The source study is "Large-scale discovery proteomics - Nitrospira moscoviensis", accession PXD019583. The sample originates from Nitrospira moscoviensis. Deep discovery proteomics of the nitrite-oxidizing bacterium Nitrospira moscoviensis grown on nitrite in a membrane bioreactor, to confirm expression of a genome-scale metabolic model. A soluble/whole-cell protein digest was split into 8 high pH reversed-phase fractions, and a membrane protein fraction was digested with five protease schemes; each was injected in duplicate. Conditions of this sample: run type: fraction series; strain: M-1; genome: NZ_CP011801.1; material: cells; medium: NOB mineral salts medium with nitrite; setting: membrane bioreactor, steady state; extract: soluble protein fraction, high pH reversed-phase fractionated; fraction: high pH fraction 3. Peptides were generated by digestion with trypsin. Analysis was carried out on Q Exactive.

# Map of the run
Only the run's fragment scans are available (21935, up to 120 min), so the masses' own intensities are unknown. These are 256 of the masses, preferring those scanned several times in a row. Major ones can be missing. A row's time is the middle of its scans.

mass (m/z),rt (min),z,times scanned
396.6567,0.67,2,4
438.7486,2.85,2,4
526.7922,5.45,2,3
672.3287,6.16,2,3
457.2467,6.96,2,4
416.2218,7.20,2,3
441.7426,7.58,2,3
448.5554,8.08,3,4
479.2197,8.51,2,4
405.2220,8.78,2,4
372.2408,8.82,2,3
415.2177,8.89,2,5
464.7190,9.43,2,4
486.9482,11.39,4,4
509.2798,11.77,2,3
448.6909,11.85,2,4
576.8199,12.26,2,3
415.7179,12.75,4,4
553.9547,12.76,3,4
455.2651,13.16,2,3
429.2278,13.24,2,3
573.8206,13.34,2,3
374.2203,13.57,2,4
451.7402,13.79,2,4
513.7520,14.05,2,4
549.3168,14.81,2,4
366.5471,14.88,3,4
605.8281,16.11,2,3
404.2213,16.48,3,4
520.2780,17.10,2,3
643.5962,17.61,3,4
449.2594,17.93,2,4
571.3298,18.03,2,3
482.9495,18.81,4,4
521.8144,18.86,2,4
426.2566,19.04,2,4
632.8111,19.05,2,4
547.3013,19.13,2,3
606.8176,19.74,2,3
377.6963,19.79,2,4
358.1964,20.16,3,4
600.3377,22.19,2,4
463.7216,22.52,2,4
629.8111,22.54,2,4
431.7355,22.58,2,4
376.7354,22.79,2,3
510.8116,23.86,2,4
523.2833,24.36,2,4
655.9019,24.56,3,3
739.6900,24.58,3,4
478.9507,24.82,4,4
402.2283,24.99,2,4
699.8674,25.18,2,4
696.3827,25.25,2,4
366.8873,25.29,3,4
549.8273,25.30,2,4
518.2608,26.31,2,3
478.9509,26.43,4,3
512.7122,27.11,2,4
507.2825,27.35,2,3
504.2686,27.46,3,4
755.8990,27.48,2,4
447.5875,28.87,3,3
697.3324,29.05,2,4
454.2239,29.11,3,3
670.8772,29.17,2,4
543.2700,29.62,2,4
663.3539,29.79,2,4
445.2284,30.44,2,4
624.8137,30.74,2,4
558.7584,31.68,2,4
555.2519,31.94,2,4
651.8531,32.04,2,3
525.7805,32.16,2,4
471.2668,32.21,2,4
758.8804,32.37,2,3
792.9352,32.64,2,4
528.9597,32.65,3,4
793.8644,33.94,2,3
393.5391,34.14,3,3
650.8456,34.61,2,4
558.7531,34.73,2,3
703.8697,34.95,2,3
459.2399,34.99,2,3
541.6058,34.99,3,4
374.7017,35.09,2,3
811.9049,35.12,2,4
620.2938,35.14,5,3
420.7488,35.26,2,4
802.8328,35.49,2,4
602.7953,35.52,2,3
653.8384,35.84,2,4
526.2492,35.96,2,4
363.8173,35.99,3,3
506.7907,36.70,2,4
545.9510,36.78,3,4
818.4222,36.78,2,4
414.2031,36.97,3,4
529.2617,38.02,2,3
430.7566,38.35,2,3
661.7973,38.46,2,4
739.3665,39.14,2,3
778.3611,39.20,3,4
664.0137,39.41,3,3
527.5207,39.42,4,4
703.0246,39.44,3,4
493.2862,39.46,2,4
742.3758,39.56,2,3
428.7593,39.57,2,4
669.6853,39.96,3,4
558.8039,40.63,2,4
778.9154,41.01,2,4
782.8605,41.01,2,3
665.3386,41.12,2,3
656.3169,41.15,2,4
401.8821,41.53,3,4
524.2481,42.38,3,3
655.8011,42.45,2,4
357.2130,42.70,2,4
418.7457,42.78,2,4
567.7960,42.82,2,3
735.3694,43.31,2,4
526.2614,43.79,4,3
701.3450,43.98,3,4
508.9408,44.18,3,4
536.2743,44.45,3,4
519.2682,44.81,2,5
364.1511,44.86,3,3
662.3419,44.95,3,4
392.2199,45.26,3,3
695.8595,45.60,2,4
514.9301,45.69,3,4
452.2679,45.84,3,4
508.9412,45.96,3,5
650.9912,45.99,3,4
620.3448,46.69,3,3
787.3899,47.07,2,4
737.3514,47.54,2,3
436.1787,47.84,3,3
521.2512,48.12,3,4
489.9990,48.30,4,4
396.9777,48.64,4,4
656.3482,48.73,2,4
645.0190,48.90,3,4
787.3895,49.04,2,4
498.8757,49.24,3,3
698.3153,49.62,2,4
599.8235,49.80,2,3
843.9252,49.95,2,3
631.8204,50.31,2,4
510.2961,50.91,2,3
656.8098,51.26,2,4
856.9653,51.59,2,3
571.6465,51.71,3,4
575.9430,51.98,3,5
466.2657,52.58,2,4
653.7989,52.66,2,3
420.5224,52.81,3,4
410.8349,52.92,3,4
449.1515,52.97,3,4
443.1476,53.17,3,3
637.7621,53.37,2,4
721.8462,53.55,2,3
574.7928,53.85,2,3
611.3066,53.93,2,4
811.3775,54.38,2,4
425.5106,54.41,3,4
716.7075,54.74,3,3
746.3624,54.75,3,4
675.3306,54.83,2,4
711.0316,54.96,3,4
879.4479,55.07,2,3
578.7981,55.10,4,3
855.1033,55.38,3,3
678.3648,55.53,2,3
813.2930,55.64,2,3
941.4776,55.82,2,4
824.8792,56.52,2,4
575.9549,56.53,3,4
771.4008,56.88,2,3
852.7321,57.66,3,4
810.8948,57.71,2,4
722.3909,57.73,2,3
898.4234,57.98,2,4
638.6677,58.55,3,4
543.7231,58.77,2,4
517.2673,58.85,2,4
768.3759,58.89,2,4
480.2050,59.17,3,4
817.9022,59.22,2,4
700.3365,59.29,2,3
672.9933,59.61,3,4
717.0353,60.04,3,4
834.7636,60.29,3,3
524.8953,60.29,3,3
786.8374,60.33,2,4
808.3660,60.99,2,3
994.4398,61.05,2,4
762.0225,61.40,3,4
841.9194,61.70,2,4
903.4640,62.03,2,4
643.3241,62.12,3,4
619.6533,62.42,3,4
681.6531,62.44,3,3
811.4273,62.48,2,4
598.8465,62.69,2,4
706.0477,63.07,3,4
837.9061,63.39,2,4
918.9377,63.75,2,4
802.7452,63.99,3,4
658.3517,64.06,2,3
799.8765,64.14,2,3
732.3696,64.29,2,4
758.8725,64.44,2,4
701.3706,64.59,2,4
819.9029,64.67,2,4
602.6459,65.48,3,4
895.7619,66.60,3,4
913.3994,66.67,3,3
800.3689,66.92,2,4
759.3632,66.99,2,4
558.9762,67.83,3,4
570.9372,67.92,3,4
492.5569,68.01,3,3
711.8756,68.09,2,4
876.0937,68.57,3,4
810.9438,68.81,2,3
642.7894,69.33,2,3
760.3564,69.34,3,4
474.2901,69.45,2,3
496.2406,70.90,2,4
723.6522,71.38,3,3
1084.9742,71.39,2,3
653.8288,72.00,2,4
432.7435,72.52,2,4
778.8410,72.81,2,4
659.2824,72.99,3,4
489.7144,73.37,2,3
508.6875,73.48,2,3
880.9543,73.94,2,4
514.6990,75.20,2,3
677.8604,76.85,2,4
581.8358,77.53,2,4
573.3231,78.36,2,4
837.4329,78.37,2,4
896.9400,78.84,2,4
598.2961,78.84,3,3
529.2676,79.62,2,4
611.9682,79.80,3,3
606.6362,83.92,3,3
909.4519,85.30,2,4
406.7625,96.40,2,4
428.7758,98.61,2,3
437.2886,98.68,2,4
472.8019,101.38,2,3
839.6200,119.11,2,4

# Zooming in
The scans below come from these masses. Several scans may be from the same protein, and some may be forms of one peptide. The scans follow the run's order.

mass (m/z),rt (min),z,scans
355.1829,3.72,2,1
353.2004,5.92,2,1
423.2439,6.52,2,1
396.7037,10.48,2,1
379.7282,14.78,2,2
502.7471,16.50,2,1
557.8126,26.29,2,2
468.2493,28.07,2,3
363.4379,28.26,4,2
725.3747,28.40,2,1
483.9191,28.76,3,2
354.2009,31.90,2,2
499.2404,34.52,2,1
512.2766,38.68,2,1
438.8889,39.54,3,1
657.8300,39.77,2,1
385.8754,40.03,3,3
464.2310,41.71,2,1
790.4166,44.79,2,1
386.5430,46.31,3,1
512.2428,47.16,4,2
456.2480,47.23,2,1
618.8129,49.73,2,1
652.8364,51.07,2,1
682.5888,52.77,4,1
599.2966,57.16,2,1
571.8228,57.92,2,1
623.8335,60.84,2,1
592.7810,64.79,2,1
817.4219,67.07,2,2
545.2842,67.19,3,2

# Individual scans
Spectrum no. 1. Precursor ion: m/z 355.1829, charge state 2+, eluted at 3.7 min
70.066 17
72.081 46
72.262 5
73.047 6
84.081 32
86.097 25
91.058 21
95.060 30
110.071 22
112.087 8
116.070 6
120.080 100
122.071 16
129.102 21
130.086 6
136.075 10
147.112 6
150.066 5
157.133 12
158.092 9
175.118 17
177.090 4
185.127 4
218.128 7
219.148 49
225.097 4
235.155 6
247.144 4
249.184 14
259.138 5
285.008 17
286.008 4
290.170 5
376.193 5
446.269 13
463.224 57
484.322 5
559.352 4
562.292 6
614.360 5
Interpreted peaks: {"175.118": "y1 +R", "376.193": "y4 +GSG", "463.224": "y5 +S", "562.292": "y6 +V", "247.144": "b2 +FV", "158.092": "y1-NH3", "219.148": "a2", "72.081": "Imm-V", "112.087": "Imm-R-NH3", "120.080": "Imm-F"}
Interpretation: FVSGSGR
Match confidence: 0.98

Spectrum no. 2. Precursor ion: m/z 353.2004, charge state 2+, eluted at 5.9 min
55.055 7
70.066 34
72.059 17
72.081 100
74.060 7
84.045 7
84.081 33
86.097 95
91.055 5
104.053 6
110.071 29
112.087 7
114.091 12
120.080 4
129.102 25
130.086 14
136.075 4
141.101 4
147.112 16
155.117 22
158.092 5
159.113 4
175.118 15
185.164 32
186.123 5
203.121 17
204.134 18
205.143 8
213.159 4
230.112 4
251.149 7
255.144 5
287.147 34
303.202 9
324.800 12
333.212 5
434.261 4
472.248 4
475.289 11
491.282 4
Interpreted peaks: {"147.112": "y1 +K", "333.212": "y3 +SV", "475.289": "y5 +AA", "129.102": "y1-H2O", "130.086": "y1-NH3", "203.121": "a2", "230.112": "int. AAS", "72.081": "Imm-V", "84.081": "Imm-K-NH3", "104.053": "Imm-M"}
Interpretation: VMAASVK
Match confidence: 0.80

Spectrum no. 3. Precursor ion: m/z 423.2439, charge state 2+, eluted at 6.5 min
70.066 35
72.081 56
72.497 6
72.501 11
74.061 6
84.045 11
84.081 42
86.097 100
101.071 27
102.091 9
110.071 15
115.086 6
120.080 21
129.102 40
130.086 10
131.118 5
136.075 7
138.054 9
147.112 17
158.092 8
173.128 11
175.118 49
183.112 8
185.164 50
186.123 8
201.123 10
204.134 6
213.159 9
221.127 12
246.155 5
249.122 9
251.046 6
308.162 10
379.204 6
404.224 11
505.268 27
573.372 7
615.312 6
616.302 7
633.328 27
Interpreted peaks: {"175.118": "y1 +R", "246.155": "y2 +A", "404.224": "y4 +SA", "505.268": "y5 +T", "633.328": "y6 +Q", "213.159": "b2 +VL", "158.092": "y1-NH3", "615.312": "y6-H2O", "616.302": "y6-NH3", "308.162": "y6-H2O++", "185.164": "a2", "72.081": "Imm-V", "74.061": "Imm-T", "84.045": "Imm-Q-NH3", "86.097": "Imm-L/I", "101.071": "Imm-Q"}
Interpretation: VLQTSAAR
Match confidence: 0.99

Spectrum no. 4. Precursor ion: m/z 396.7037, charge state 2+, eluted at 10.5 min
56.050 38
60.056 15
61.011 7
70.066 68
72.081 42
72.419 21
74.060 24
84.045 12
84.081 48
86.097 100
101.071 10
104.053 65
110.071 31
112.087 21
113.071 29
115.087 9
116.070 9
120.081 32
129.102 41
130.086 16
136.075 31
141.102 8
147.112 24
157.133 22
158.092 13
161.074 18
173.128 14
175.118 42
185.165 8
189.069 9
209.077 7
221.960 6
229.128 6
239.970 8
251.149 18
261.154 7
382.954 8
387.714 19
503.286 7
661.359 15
Interpreted peaks: {"175.118": "y1 +R", "503.286": "y4 +NTI", "661.359": "y6 +GT", "189.069": "b2 +MG", "158.092": "y1-NH3", "161.074": "a2", "74.060": "Imm-T", "86.097": "Imm-L/I", "104.053": "Imm-M", "112.087": "Imm-R-NH3"}
Interpretation: MGTNTIR
Match confidence: 0.90

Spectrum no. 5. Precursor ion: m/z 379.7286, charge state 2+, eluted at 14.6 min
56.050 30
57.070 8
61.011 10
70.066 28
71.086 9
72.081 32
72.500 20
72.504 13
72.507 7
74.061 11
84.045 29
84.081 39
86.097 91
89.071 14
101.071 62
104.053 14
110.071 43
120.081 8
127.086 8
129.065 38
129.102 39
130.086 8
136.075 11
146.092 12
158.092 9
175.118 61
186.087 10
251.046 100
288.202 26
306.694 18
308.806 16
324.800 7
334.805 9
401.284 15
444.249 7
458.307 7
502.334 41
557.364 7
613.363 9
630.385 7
Interpreted peaks: {"175.118": "y1 +R", "288.202": "y2 +L", "401.284": "y3 +L", "502.334": "y4 +T", "630.385": "y5 +Q", "129.065": "b2 +AG", "158.092": "y1-NH3", "613.363": "y5-NH3", "306.694": "y5-H2O++", "101.071": "a2", "186.087": "int. GQ", "74.061": "Imm-T", "84.045": "Imm-Q-NH3", "86.097": "Imm-L/I"}
Interpretation: AGQTLLR
Match confidence: 0.99

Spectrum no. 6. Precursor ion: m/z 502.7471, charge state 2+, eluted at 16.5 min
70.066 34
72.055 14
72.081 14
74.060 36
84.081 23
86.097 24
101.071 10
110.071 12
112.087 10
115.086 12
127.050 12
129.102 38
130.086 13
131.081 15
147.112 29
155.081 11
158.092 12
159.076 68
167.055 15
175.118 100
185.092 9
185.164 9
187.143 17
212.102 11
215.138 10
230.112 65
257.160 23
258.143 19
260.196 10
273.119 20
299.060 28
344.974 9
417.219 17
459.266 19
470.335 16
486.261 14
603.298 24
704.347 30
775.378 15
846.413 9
Interpreted peaks: {"175.118": "y1 +R", "417.219": "y3 +NQ", "603.298": "y4 +W", "704.347": "y5 +T", "775.378": "y6 +A", "846.413": "y7 +A", "159.076": "b2 +TG", "230.112": "b3 +A", "158.092": "y1-NH3", "212.102": "b3-H2O", "74.060": "a1", "131.081": "a2", "101.071": "Imm-Q", "112.087": "Imm-R-NH3"}
Interpretation: TGAATWNQR
Match confidence: 0.99

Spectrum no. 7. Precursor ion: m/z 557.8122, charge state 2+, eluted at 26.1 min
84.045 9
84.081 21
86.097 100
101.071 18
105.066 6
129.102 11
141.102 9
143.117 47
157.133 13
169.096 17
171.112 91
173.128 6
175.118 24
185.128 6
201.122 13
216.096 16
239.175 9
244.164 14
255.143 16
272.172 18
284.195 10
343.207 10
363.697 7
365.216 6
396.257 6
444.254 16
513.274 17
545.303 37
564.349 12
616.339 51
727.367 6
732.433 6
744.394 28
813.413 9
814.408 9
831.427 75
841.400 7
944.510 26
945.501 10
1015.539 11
Interpreted peaks: {"175.118": "y1 +R", "272.172": "y2 +P", "343.207": "y3 +A", "444.254": "y4 +T", "545.303": "y5 +T", "616.339": "y6 +A", "744.394": "y7 +Q", "831.427": "y8 +S", "944.510": "y9 +L", "1015.539": "y10 +A", "171.112": "b2 +VA", "284.195": "b3 +L", "255.143": "y2-NH3", "727.367": "y7-NH3", "363.697": "y7-H2O++", "813.413": "y8-H2O", "814.408": "y8-NH3", "143.117": "a2", "141.102": "int. AP-CO", "157.133": "int. AL-CO", "169.096": "int. AP", "173.128": "int. LS-CO", "185.128": "int. AL", "201.122": "int. LS", "216.096": "int. SQ", "84.045": "Imm-Q-NH3", "86.097": "Imm-L/I", "101.071": "Imm-Q"}
Interpretation: VALSQATTAPR
Match confidence: 0.99
Probably co-isolated: KAPVPAPAPAEQPSGPR (3+), giving b4 396.257, y5 513.274, b6 564.349, b8 732.433

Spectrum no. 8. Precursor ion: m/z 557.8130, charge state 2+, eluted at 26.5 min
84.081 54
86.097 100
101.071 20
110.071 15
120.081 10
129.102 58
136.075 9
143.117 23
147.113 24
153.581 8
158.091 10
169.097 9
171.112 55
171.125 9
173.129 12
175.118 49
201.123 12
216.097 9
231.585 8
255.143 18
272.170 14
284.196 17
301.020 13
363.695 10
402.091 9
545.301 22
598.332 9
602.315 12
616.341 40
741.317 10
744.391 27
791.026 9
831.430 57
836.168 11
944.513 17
The same precursor as scan 7 and at about the same time. Shared peaks include that scan's b3, y1, y2, y5, y6, y7, y8 and y9.
Interpreted peaks: {"175.118": "y1 +R", "272.170": "y2 +P", "545.301": "y5 +TTA", "616.341": "y6 +A", "744.391": "y7 +Q", "831.430": "y8 +S", "944.513": "y9 +L", "171.112": "b2 +VA", "284.196": "b3 +L", "158.091": "y1-NH3", "255.143": "y2-NH3", "598.332": "y6-H2O", "363.695": "y7-H2O++", "143.117": "a2", "169.097": "int. AP", "173.129": "int. LS-CO", "201.123": "int. LS", "216.097": "int. SQ", "86.097": "Imm-L/I", "101.071": "Imm-Q"}
Interpretation: VALSQATTAPR
Match confidence: 0.99

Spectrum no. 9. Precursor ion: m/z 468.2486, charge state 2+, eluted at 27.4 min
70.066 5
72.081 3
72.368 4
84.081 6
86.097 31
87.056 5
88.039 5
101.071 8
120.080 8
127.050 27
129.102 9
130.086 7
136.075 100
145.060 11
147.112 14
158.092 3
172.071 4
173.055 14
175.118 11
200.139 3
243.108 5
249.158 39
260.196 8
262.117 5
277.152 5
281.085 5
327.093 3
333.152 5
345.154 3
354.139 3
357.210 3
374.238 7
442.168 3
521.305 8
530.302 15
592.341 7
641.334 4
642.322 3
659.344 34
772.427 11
Interpreted peaks: {"175.118": "y1 +R", "530.302": "y4 +NQL", "659.344": "y5 +E", "772.427": "y6 +L", "277.152": "b2 +YL", "158.092": "y1-NH3", "641.334": "y5-H2O", "642.322": "y5-NH3", "249.158": "a2", "243.108": "int. NQ", "86.097": "Imm-L/I", "87.056": "Imm-N", "101.071": "Imm-Q", "136.075": "Imm-Y"}
Interpretation: YLENQLR
Match confidence: 0.98

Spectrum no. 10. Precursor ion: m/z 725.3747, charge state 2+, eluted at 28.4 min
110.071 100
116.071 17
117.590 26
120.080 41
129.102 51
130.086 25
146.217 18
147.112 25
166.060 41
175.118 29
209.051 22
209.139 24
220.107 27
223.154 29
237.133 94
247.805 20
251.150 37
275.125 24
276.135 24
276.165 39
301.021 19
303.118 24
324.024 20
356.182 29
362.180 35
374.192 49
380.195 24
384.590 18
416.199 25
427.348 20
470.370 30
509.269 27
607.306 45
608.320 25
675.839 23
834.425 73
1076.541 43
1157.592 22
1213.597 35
Interpreted peaks: {"147.112": "y1 +K", "509.269": "y5", "834.425": "y8 +PEV", "1076.541": "y10 +LE", "1213.597": "y11 +H", "607.306": "y11++", "675.839": "y12++ +H", "237.133": "b2 +VH", "374.192": "b3 +H", "129.102": "y1-H2O", "130.086": "y1-NH3", "356.182": "b3-H2O", "209.139": "a2", "223.154": "int. HL-CO", "251.150": "int. HL", "275.125": "int. HH", "110.071": "Imm-H", "120.080": "Imm-F"}
Interpretation: VHHLEPEVGGTFK
Match confidence: 0.99

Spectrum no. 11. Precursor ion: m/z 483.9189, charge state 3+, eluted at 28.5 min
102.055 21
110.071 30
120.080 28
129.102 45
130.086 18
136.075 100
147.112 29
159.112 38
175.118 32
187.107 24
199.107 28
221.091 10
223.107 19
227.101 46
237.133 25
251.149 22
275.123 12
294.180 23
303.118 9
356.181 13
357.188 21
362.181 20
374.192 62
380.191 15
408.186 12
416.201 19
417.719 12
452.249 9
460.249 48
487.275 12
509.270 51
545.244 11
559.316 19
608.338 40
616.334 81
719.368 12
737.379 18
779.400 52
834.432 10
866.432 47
The same neutral mass as scan 10, in a different charge state and at about the same time. Shared peaks include scan 10's b2, b3, y1, y5 and y8.
Interpreted peaks: {"147.112": "y1 +K", "294.180": "y2 +F", "452.249": "y4 +GT", "509.270": "y5 +G", "608.338": "y6 +V", "737.379": "y7 +E", "834.432": "y8 +P", "417.719": "y8++", "237.133": "b2 +VH", "374.192": "b3 +H", "487.275": "b4 +L", "357.188": "b6++ +EP", "129.102": "y1-H2O", "130.086": "y1-NH3", "719.368": "y7-H2O", "356.181": "b3-H2O", "362.181": "int. HLE-H2O", "380.191": "int. HLE", "102.055": "Imm-E", "110.071": "Imm-H", "120.080": "Imm-F"}
Interpretation: VHHLEPEVGGTFK
Match confidence: 0.99
Probably co-isolated: VSYGVGVER (2+), giving y1 175.118, b2 187.107, y4 460.249, y5 559.316, y6 616.334, y7 779.400, y8 866.432

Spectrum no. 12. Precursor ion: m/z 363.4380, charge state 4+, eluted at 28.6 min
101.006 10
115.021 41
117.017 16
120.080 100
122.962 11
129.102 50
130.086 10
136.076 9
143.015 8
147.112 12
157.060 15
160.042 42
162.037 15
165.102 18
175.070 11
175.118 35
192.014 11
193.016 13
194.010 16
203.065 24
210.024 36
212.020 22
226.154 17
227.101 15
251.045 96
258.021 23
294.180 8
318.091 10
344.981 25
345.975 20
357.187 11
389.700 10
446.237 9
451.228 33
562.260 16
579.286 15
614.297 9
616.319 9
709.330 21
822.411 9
Interpreted peaks: {"147.112": "y1 +K", "294.180": "y2 +F", "616.319": "b5", "357.187": "b6++ +P", "129.102": "y1-H2O", "130.086": "y1-NH3", "120.080": "Imm-F"}
Interpretation: VHHLEPEVGGTFK selected as M+1
Match confidence: 0.35

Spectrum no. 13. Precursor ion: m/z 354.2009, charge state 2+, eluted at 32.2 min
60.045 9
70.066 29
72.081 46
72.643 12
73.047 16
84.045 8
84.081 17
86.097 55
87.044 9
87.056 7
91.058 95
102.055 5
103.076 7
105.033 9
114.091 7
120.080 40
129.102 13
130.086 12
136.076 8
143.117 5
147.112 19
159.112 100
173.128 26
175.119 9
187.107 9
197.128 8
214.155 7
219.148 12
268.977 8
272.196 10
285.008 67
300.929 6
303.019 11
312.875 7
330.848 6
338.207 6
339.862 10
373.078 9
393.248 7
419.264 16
Interpreted peaks: none made
Interpretation: no peptide assigned

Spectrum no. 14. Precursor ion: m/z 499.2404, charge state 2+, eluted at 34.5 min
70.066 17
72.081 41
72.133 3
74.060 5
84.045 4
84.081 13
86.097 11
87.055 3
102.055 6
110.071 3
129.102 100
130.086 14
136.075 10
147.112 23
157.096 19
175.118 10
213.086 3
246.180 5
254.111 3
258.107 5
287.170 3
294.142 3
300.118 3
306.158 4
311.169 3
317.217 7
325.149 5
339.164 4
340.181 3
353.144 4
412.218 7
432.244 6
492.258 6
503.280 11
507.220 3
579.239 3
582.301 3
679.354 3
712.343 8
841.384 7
Interpreted peaks: {"175.118": "y1 +R", "306.158": "y2 +M", "492.258": "y4 +SV", "712.343": "y6 +GY", "841.384": "y7 +E", "157.096": "b2 +GV", "325.149": "b4-H2O", "129.102": "a2", "72.081": "Imm-V", "84.045": "Imm-E-H2O", "102.055": "Imm-E", "136.075": "Imm-Y"}
Interpretation: GVEGYSVMR
Match confidence: 0.99

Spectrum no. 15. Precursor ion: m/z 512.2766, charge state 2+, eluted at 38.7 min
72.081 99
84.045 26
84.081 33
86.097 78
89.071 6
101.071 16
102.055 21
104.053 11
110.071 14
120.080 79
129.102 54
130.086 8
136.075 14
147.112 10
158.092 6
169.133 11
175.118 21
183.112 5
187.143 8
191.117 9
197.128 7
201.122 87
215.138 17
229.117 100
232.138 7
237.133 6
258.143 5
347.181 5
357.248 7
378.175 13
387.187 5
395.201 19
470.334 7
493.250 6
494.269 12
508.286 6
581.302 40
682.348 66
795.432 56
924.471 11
Interpreted peaks: {"175.118": "y1 +R", "232.138": "y2 +G", "395.201": "y3 +Y", "494.269": "y4 +V", "581.302": "y5 +S", "682.348": "y6 +T", "795.432": "y7 +I", "924.471": "y8 +E", "229.117": "b2 +VE", "158.092": "y1-NH3", "378.175": "y3-NH3", "201.122": "a2", "187.143": "int. IT-CO", "197.128": "int. IT-H2O", "215.138": "int. IT", "72.081": "Imm-V", "84.045": "Imm-E-H2O", "86.097": "Imm-L/I", "102.055": "Imm-E", "136.075": "Imm-Y"}
Interpretation: VEITSVYGR
Match confidence: 0.99

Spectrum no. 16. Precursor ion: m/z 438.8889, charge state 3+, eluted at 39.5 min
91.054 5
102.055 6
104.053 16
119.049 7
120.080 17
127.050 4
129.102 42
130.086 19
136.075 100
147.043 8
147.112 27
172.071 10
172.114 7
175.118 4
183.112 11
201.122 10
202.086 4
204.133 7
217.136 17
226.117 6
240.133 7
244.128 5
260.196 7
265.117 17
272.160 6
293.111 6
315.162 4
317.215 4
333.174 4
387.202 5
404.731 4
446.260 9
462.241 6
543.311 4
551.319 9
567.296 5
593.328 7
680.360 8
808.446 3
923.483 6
Interpreted peaks: {"147.112": "y1 +K", "260.196": "y2 +L", "204.133": "y3++ +F", "551.319": "y5 +SG", "680.360": "y6 +E", "808.446": "y7 +K", "404.731": "y7++", "923.483": "y8 +D", "462.241": "y8++", "293.111": "b2 +YE", "129.102": "y1-H2O", "130.086": "y1-NH3", "567.296": "y10-H2O++", "265.117": "a2", "244.128": "int. DK", "102.055": "Imm-E", "120.080": "Imm-F", "136.075": "Imm-Y"}
Interpretation: YEVDKESGFLK
Match confidence: 0.99

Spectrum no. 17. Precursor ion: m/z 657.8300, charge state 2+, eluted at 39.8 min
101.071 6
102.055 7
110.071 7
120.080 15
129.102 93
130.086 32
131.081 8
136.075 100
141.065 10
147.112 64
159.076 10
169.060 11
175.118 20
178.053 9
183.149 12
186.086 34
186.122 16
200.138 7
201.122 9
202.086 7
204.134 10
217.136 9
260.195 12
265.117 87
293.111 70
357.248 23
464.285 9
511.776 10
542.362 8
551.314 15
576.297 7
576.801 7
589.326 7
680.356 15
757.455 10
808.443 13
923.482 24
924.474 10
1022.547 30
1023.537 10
Same neutral mass as scan 16, at another charge and at about the same time. The peaks in common include scan 16's b2, y1, y2, y5, y6, y7 and y8.
Interpreted peaks: {"147.112": "y1 +K", "260.195": "y2 +L", "464.285": "y4 +GF", "551.314": "y5 +S", "680.356": "y6 +E", "808.443": "y7 +K", "923.482": "y8 +D", "1022.547": "y9 +V", "511.776": "y9++", "576.297": "y10++ +E", "293.111": "b2 +YE", "129.102": "y1-H2O", "130.086": "y1-NH3", "265.117": "a2", "102.055": "Imm-E", "120.080": "Imm-F", "136.075": "Imm-Y", "576.801": "y10++ isotope"}
Interpretation: YEVDKESGFLK
Match confidence: 0.99

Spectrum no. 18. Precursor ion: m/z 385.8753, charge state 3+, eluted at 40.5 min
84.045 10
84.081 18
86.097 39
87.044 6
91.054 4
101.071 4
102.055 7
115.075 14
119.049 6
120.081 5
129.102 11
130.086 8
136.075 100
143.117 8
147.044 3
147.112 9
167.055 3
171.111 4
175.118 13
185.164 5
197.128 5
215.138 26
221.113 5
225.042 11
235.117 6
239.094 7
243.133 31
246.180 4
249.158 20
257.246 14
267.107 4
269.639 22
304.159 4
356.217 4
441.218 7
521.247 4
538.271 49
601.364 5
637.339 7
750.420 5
Interpreted peaks: {"175.118": "y1 +R", "304.159": "y2 +E", "441.218": "y3 +H", "221.113": "y3++", "538.271": "y4 +P", "269.639": "y4++", "637.339": "y5 +V", "750.420": "y6 +L", "521.247": "y4-NH3", "249.158": "a2", "197.128": "int. VP", "215.138": "int. LE-CO", "235.117": "int. PH", "243.133": "int. LE", "267.107": "int. HE", "356.217": "int. LEL", "84.045": "Imm-E-H2O", "86.097": "Imm-L/I", "102.055": "Imm-E", "136.075": "Imm-Y"}
Interpretation: YLELVPHER
Match confidence: 0.99

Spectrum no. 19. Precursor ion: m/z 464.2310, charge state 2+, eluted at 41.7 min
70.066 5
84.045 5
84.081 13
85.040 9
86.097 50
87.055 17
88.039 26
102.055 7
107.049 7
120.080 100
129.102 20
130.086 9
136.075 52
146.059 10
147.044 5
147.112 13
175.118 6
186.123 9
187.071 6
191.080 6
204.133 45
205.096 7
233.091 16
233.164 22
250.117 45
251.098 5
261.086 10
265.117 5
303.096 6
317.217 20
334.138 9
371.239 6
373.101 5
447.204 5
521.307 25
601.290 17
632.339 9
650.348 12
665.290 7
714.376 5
Interpreted peaks: {"147.112": "y1 +K", "204.133": "y2 +G", "317.217": "y3 +L", "521.307": "y5 +GF", "650.348": "y6 +E", "129.102": "y1-H2O", "130.086": "y1-NH3", "186.123": "y2-H2O", "632.339": "y6-H2O", "261.086": "b2-NH3", "87.055": "a1", "250.117": "a2", "187.071": "int. EG", "205.096": "int. GF", "334.138": "int. EGF", "84.045": "Imm-E-H2O", "84.081": "Imm-K-NH3", "86.097": "Imm-L/I", "102.055": "Imm-E", "120.080": "Imm-F", "136.075": "Imm-Y"}
Interpretation: NYEGFLGK
Match confidence: 0.99

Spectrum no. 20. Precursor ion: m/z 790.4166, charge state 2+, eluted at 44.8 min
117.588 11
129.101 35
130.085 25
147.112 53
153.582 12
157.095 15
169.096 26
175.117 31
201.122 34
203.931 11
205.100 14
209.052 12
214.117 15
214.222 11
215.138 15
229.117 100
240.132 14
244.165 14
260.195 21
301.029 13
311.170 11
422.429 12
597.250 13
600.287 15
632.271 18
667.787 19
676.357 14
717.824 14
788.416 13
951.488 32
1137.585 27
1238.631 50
Relative to scan 15, the neutral mass is about 556.28 Da heavier. Shared peaks include scan 15's b2. Shifted by that mass: that scan's y2 to 788.416 (y7 here), y3 to 951.488 (y8 here), y5 to 1137.585 (y10 here), y6 to 1238.631 (y11 here).
Interpreted peaks: {"147.112": "y1 +K", "260.195": "y2 +L", "788.416": "y7", "951.488": "y8 +Y", "1137.585": "y10 +SV", "1238.631": "y11 +T", "676.357": "y12++ +I", "229.117": "b2 +VE", "129.101": "y1-H2O", "130.085": "y1-NH3", "201.122": "a2", "215.138": "int. IT"}
Interpretation: VEITSVYGRDEALK
Match confidence: 0.99

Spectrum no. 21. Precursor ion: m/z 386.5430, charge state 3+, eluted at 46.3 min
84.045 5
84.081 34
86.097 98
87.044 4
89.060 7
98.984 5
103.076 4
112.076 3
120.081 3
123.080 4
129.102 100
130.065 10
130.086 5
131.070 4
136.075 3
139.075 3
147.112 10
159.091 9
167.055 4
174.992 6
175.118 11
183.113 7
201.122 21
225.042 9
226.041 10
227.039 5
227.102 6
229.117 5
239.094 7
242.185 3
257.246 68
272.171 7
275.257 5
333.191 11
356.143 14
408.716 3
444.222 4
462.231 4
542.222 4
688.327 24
Interpreted peaks: {"147.112": "y1 +K", "333.191": "y2 +W", "462.231": "y3 +E", "688.327": "y5 +PE", "408.716": "y6++ +K", "229.117": "b2 +LD", "129.102": "y1-H2O", "130.086": "y1-NH3", "444.222": "y3-H2O", "201.122": "a2", "356.143": "int. PEE", "542.222": "int. PEEW", "84.045": "Imm-E-H2O", "84.081": "Imm-K-NH3", "86.097": "Imm-L/I", "159.091": "Imm-W"}
Interpretation: LDLKPEEWK
Match confidence: 0.99

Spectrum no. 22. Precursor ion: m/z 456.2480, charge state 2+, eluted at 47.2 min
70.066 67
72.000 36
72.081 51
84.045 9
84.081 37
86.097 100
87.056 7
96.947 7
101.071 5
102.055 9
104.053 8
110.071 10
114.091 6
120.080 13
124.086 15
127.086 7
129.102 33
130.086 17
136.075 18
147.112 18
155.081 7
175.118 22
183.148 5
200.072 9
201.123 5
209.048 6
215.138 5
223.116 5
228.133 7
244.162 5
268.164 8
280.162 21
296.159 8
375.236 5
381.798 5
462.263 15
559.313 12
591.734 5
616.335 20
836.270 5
Interpreted peaks: {"175.118": "y1 +R", "375.236": "y3 +SL", "462.263": "y4 +S", "559.313": "y5 +P", "280.162": "y5++", "616.335": "y6 +G", "296.159": "b3 +(-17.03)-QAL", "84.045": "a1", "155.081": "a2", "268.164": "a3", "201.123": "int. SL", "70.066": "Imm-P", "86.097": "Imm-L/I", "101.071": "Imm-Q"}
Interpretation: (-17.03)-QALGPSSLR
Match confidence: 0.99

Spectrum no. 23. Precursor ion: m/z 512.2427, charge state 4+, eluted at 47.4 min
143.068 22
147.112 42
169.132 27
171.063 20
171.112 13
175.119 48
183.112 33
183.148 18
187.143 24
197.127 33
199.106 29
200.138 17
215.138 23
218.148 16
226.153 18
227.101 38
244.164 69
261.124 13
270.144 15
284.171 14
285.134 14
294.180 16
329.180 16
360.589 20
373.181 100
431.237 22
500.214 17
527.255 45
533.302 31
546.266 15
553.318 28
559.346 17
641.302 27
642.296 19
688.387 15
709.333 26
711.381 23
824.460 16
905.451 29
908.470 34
Interpreted peaks: none made
Interpretation: unidentified

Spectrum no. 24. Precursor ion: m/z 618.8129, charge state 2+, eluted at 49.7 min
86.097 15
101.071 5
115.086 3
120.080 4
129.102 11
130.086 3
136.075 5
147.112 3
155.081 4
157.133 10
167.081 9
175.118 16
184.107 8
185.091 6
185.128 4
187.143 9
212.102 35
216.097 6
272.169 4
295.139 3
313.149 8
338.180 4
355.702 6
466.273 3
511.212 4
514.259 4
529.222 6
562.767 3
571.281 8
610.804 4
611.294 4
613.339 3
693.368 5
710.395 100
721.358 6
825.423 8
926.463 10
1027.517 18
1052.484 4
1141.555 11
Interpreted peaks: none made
Interpretation: no reliable match

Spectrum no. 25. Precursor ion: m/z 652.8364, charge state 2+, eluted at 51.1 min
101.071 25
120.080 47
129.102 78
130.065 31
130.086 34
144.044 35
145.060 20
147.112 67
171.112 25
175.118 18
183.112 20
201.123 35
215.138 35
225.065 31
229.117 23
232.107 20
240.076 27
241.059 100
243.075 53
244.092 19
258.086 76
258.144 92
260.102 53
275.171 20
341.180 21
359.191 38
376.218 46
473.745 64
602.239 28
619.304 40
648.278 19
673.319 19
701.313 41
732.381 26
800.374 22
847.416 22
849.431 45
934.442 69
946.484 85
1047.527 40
Interpreted peaks: {"147.112": "y1 +K", "849.431": "y7", "946.484": "y8 +P", "473.745": "y8++", "1047.527": "y9 +T", "145.060": "b2 +SG", "258.144": "b3 +L", "359.191": "b4 +T", "129.102": "y1-H2O", "130.086": "y1-NH3", "341.180": "b4-H2O", "602.239": "int. PPDYE", "701.313": "int. PPDYEV"}
Interpretation: SGLTPPDYEVVK
Match confidence: 0.90

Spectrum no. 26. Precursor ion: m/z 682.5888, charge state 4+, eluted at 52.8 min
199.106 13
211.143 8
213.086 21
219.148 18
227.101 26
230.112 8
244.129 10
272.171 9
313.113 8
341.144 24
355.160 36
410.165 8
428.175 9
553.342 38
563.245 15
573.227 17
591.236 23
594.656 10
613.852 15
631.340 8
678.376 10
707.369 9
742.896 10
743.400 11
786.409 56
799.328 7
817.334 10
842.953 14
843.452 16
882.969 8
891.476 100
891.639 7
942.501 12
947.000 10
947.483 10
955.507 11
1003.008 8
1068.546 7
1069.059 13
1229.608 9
Interpreted peaks: {"553.342": "y5", "942.501": "y8 +PYE", "613.852": "y10++ +KR", "678.376": "y11++ +E", "742.896": "y12++ +E", "786.409": "y13++ +S", "842.953": "y14++ +L", "891.476": "y15++ +P", "594.656": "y15+++", "955.507": "y16++ +Q", "1068.546": "y18++ +PE", "213.086": "b2 +PD", "341.144": "b3 +Q", "428.175": "b4 +S", "591.236": "b5 +Y", "817.334": "b7 +PE", "882.969": "y15-NH3++", "947.000": "y16-NH3++", "410.165": "b4-H2O", "573.227": "b5-H2O", "799.328": "b7-H2O", "563.245": "a5", "199.106": "int. PE-CO", "211.143": "int. PL", "227.101": "int. PE", "355.160": "int. PEQ", "743.400": "y12++ isotope", "843.452": "y14++ isotope"}
Interpretation: PDQSYPEQPLSEEKRPYEPPALR selected as M+1
Match confidence: 0.99

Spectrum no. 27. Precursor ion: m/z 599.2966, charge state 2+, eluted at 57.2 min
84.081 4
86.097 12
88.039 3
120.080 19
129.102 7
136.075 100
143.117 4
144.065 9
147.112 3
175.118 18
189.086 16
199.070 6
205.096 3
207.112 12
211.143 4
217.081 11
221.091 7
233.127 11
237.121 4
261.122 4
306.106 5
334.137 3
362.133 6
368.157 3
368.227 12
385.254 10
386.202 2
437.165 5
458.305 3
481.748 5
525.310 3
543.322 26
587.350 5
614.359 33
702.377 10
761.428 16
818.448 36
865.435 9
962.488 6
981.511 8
Interpreted peaks: {"175.118": "y1 +R", "385.254": "y3 +PL", "543.322": "y5 +GT", "614.359": "y6 +A", "761.428": "y7 +F", "818.448": "y8 +G", "981.511": "y9 +Y", "217.081": "b2 +DT", "437.165": "b4 +YG", "368.227": "y3-NH3", "525.310": "y5-H2O", "199.070": "b2-H2O", "362.133": "b3-H2O", "88.039": "a1", "189.086": "a2", "205.096": "int. GF", "211.143": "int. PL", "221.091": "int. YG", "368.157": "int. YGF", "86.097": "Imm-L/I", "120.080": "Imm-F", "136.075": "Imm-Y"}
Interpretation: DTYGFAGTPLR
Match confidence: 0.99
Probably co-isolated: AYPYDELVAR (2+), giving y4 458.305, y5 587.350, y6 702.377, y7 865.435, y8 962.488

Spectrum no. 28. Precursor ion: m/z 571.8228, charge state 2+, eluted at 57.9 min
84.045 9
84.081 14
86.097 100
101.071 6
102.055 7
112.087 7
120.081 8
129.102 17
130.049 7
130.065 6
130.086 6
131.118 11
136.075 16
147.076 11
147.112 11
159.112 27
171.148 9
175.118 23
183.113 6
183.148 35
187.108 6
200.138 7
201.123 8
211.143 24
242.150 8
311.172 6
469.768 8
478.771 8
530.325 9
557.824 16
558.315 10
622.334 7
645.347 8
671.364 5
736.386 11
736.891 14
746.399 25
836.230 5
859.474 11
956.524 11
Interpreted peaks: {"175.118": "y1 +R", "530.325": "y4 +EIL", "645.347": "y5 +D", "746.399": "y6 +T", "859.474": "y7 +L", "956.524": "y8 +P", "478.771": "y8++", "187.108": "b2 +SV", "469.768": "y8-H2O++", "159.112": "a2", "183.148": "int. PL-CO", "211.143": "int. PL", "84.045": "Imm-E-H2O", "86.097": "Imm-L/I", "102.055": "Imm-E", "112.087": "Imm-R-NH3"}
Interpretation: SVPLTDEILR
Match confidence: 0.99

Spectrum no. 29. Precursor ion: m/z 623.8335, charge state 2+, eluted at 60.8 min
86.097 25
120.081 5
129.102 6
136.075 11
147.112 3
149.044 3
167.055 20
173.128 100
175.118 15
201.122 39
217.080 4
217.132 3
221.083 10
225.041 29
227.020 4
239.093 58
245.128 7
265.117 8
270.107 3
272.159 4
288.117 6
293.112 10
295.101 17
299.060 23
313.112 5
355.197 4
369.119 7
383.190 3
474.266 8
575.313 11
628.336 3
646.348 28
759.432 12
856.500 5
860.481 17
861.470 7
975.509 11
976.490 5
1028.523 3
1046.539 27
Interpreted peaks: {"175.118": "y1 +R", "474.266": "y4 +GIE", "575.313": "y5 +T", "646.348": "y6 +A", "759.432": "y7 +L", "860.481": "y8 +T", "975.509": "y9 +D", "1046.539": "y10 +A", "201.122": "b2 +SI", "272.159": "b3 +A", "628.336": "y6-H2O", "1028.523": "y10-H2O", "173.128": "a2", "217.080": "int. DT", "270.107": "int. ADT-H2O", "288.117": "int. ADT", "86.097": "Imm-L/I"}
Interpretation: SIADTLATGIER
Match confidence: 0.99

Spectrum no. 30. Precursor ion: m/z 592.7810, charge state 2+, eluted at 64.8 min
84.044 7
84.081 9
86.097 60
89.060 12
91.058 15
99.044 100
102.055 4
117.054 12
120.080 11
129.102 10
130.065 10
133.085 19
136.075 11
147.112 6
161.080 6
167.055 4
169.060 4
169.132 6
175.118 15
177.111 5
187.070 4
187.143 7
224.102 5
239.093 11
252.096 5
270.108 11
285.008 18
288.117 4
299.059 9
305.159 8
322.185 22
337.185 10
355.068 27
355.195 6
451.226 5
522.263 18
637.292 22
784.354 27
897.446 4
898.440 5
Interpreted peaks: {"175.118": "y1 +R", "322.185": "y2 +F", "451.226": "y3 +E", "522.263": "y4 +A", "637.292": "y5 +D", "784.354": "y6 +F", "897.446": "y7 +L", "187.070": "b2 +EG", "288.117": "b3 +T", "305.159": "y2-NH3", "169.060": "b2-H2O", "270.108": "b3-H2O", "102.055": "a1", "84.044": "Imm-E-H2O", "86.097": "Imm-L/I", "120.080": "Imm-F"}
Interpretation: EGTLFDAEFR
Match confidence: 0.99

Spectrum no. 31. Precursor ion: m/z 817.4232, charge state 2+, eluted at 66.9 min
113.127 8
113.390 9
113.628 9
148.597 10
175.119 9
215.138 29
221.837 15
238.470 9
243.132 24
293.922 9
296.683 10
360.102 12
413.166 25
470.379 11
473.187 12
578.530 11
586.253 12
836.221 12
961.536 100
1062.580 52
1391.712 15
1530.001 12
Interpreted peaks: {"175.119": "y1 +R", "961.536": "y8", "1062.580": "y9 +T", "1391.712": "y12 +DDV", "243.132": "b2 +IE", "473.187": "b4 +DD", "215.138": "a2", "360.102": "int. EDD"}
Interpretation: IEDDVTPTLLYAQR
Match confidence: 0.90

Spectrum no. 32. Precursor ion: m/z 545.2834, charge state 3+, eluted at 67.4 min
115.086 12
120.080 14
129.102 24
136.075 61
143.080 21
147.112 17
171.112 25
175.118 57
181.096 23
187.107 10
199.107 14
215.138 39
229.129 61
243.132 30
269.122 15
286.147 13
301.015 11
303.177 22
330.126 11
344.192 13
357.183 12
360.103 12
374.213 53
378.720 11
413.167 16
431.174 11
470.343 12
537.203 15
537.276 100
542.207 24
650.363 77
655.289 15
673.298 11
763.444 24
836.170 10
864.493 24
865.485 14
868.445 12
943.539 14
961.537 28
Same neutral mass as scan 31, in a different charge state. Shared peaks include scan 31's b2, y1 and y8.
Interpreted peaks: {"175.118": "y1 +R", "303.177": "y2 +Q", "374.213": "y3 +A", "537.276": "y4 +Y", "650.363": "y5 +L", "763.444": "y6 +L", "864.493": "y7 +T", "961.537": "y8 +P", "243.132": "b2 +IE", "673.298": "b6", "286.147": "y2-NH3", "357.183": "y3-NH3", "943.539": "y8-H2O", "655.289": "b6-H2O", "215.138": "a2", "171.112": "int. TP-CO", "181.096": "int. TP-H2O", "199.107": "int. TP", "330.126": "int. DDV", "360.103": "int. EDD", "431.174": "int. DDVT", "136.075": "Imm-Y"}
Interpretation: IEDDVTPTLLYAQR
Match confidence: 0.99

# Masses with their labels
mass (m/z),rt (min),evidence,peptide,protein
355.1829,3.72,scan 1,FVSGSGR,manB
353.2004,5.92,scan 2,VMAASVK (uncertain),"Putative Universal stress protein (A0A0K2GH07), if the peptide is right"
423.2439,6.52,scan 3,VLQTSAAR,histidine kinase (A0A0K2GFN3)
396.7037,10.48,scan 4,MGTNTIR,Activator of Hsp90 ATPase 1 family protein (A0A0K2GB41)
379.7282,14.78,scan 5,AGQTLLR,Putative Universal stress protein (A0A0K2GH07)
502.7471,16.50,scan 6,TGAATWNQR,histidine kinase (A0A0K2GFN3)
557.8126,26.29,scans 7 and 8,VALSQATTAPR,Putative Universal stress protein (A0A0K2GH07)
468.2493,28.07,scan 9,YLENQLR,der
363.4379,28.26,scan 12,VHHLEPEVGGTFK selected as M+1 (only a guess),"Activator of Hsp90 ATPase 1 family protein (A0A0K2GB41), if the peptide is right"
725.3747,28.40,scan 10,VHHLEPEVGGTFK,Activator of Hsp90 ATPase 1 family protein (A0A0K2GB41)
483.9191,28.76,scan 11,VHHLEPEVGGTFK,Activator of Hsp90 ATPase 1 family protein (A0A0K2GB41)
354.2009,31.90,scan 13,unknown,-
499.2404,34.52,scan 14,GVEGYSVMR,der
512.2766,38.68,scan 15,VEITSVYGR,ppa
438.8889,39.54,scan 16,YEVDKESGFLK,ppa
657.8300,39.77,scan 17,YEVDKESGFLK,ppa
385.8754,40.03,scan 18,YLELVPHER,Activator of Hsp90 ATPase 1 family protein (A0A0K2GB41)
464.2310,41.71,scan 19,NYEGFLGK,secY
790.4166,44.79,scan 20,VEITSVYGRDEALK,ppa
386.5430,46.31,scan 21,LDLKPEEWK,Uncharacterized protein (A0A0K2G6L0)
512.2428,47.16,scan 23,unknown,-
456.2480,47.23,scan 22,(-17.03)-QALGPSSLR,manB
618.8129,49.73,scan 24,unknown,-
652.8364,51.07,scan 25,SGLTPPDYEVVK,der
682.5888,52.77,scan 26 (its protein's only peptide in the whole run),PDQSYPEQPLSEEKRPYEPPALR selected as M+1,Lasso RiPP family leader peptide-containing protein (A0A0K2GE38) (rests on one peptide)
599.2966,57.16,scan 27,DTYGFAGTPLR,der
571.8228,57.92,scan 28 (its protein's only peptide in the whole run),SVPLTDEILR,Sulfite oxidase (A0A0K2GBU6) (rests on one peptide)
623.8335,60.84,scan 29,SIADTLATGIER,histidine kinase (A0A0K2GFN3)
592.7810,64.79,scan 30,EGTLFDAEFR,histidine kinase (A0A0K2GFN3)
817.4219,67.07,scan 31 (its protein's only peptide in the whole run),IEDDVTPTLLYAQR,EfeO-type cupredoxin-like domain-containing protein (A0A0K2GHJ8) (rests on one peptide)
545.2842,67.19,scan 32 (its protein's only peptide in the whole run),IEDDVTPTLLYAQR,EfeO-type cupredoxin-like domain-containing protein (A0A0K2GHJ8) (rests on one peptide)

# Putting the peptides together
- Scans 1 and 22: 2 peptides of Bifunctional Phosphomannomutase/phosphoglucomutase (manB, A0A0K2GFY5). These scans cover residues 133-139 and 396-404 of its 477 residues.
- Scans 3, 6, 29 and 30: 4 peptides of histidine kinase (NITMOv2_3271, A0A0K2GFN3). These scans cover residues 84-91, 593-604, 866-875 and 943-951 of its 1622 residues.
- Scans 4, 10, 11 and 18: 3 peptides of Activator of Hsp90 ATPase 1 family protein (NITMOv2_1380, A0A0K2GB41). These scans cover residues 1-7, 42-54 and 72-80 of its 148 residues. Scan 12 may belong here too.
- Scans 5, 7 and 8: 2 peptides of Putative Universal stress protein (NITMOv2_3861, A0A0K2GH07). These scans cover residues 63-69 and 77-87 of its 299 residues. Scan 2 may belong here too.
- Scans 9, 14, 25 and 27: 4 peptides of GTPase Der (der, A0A0K2GJ36). These scans cover residues 106-117, 254-262 and 427-444 of its 450 residues.
- Scans 15, 16, 17 and 20: 3 peptides of inorganic diphosphatase (ppa, A0A0K2GBL8). These scans cover residues 49-59 and 188-201 of its 228 residues.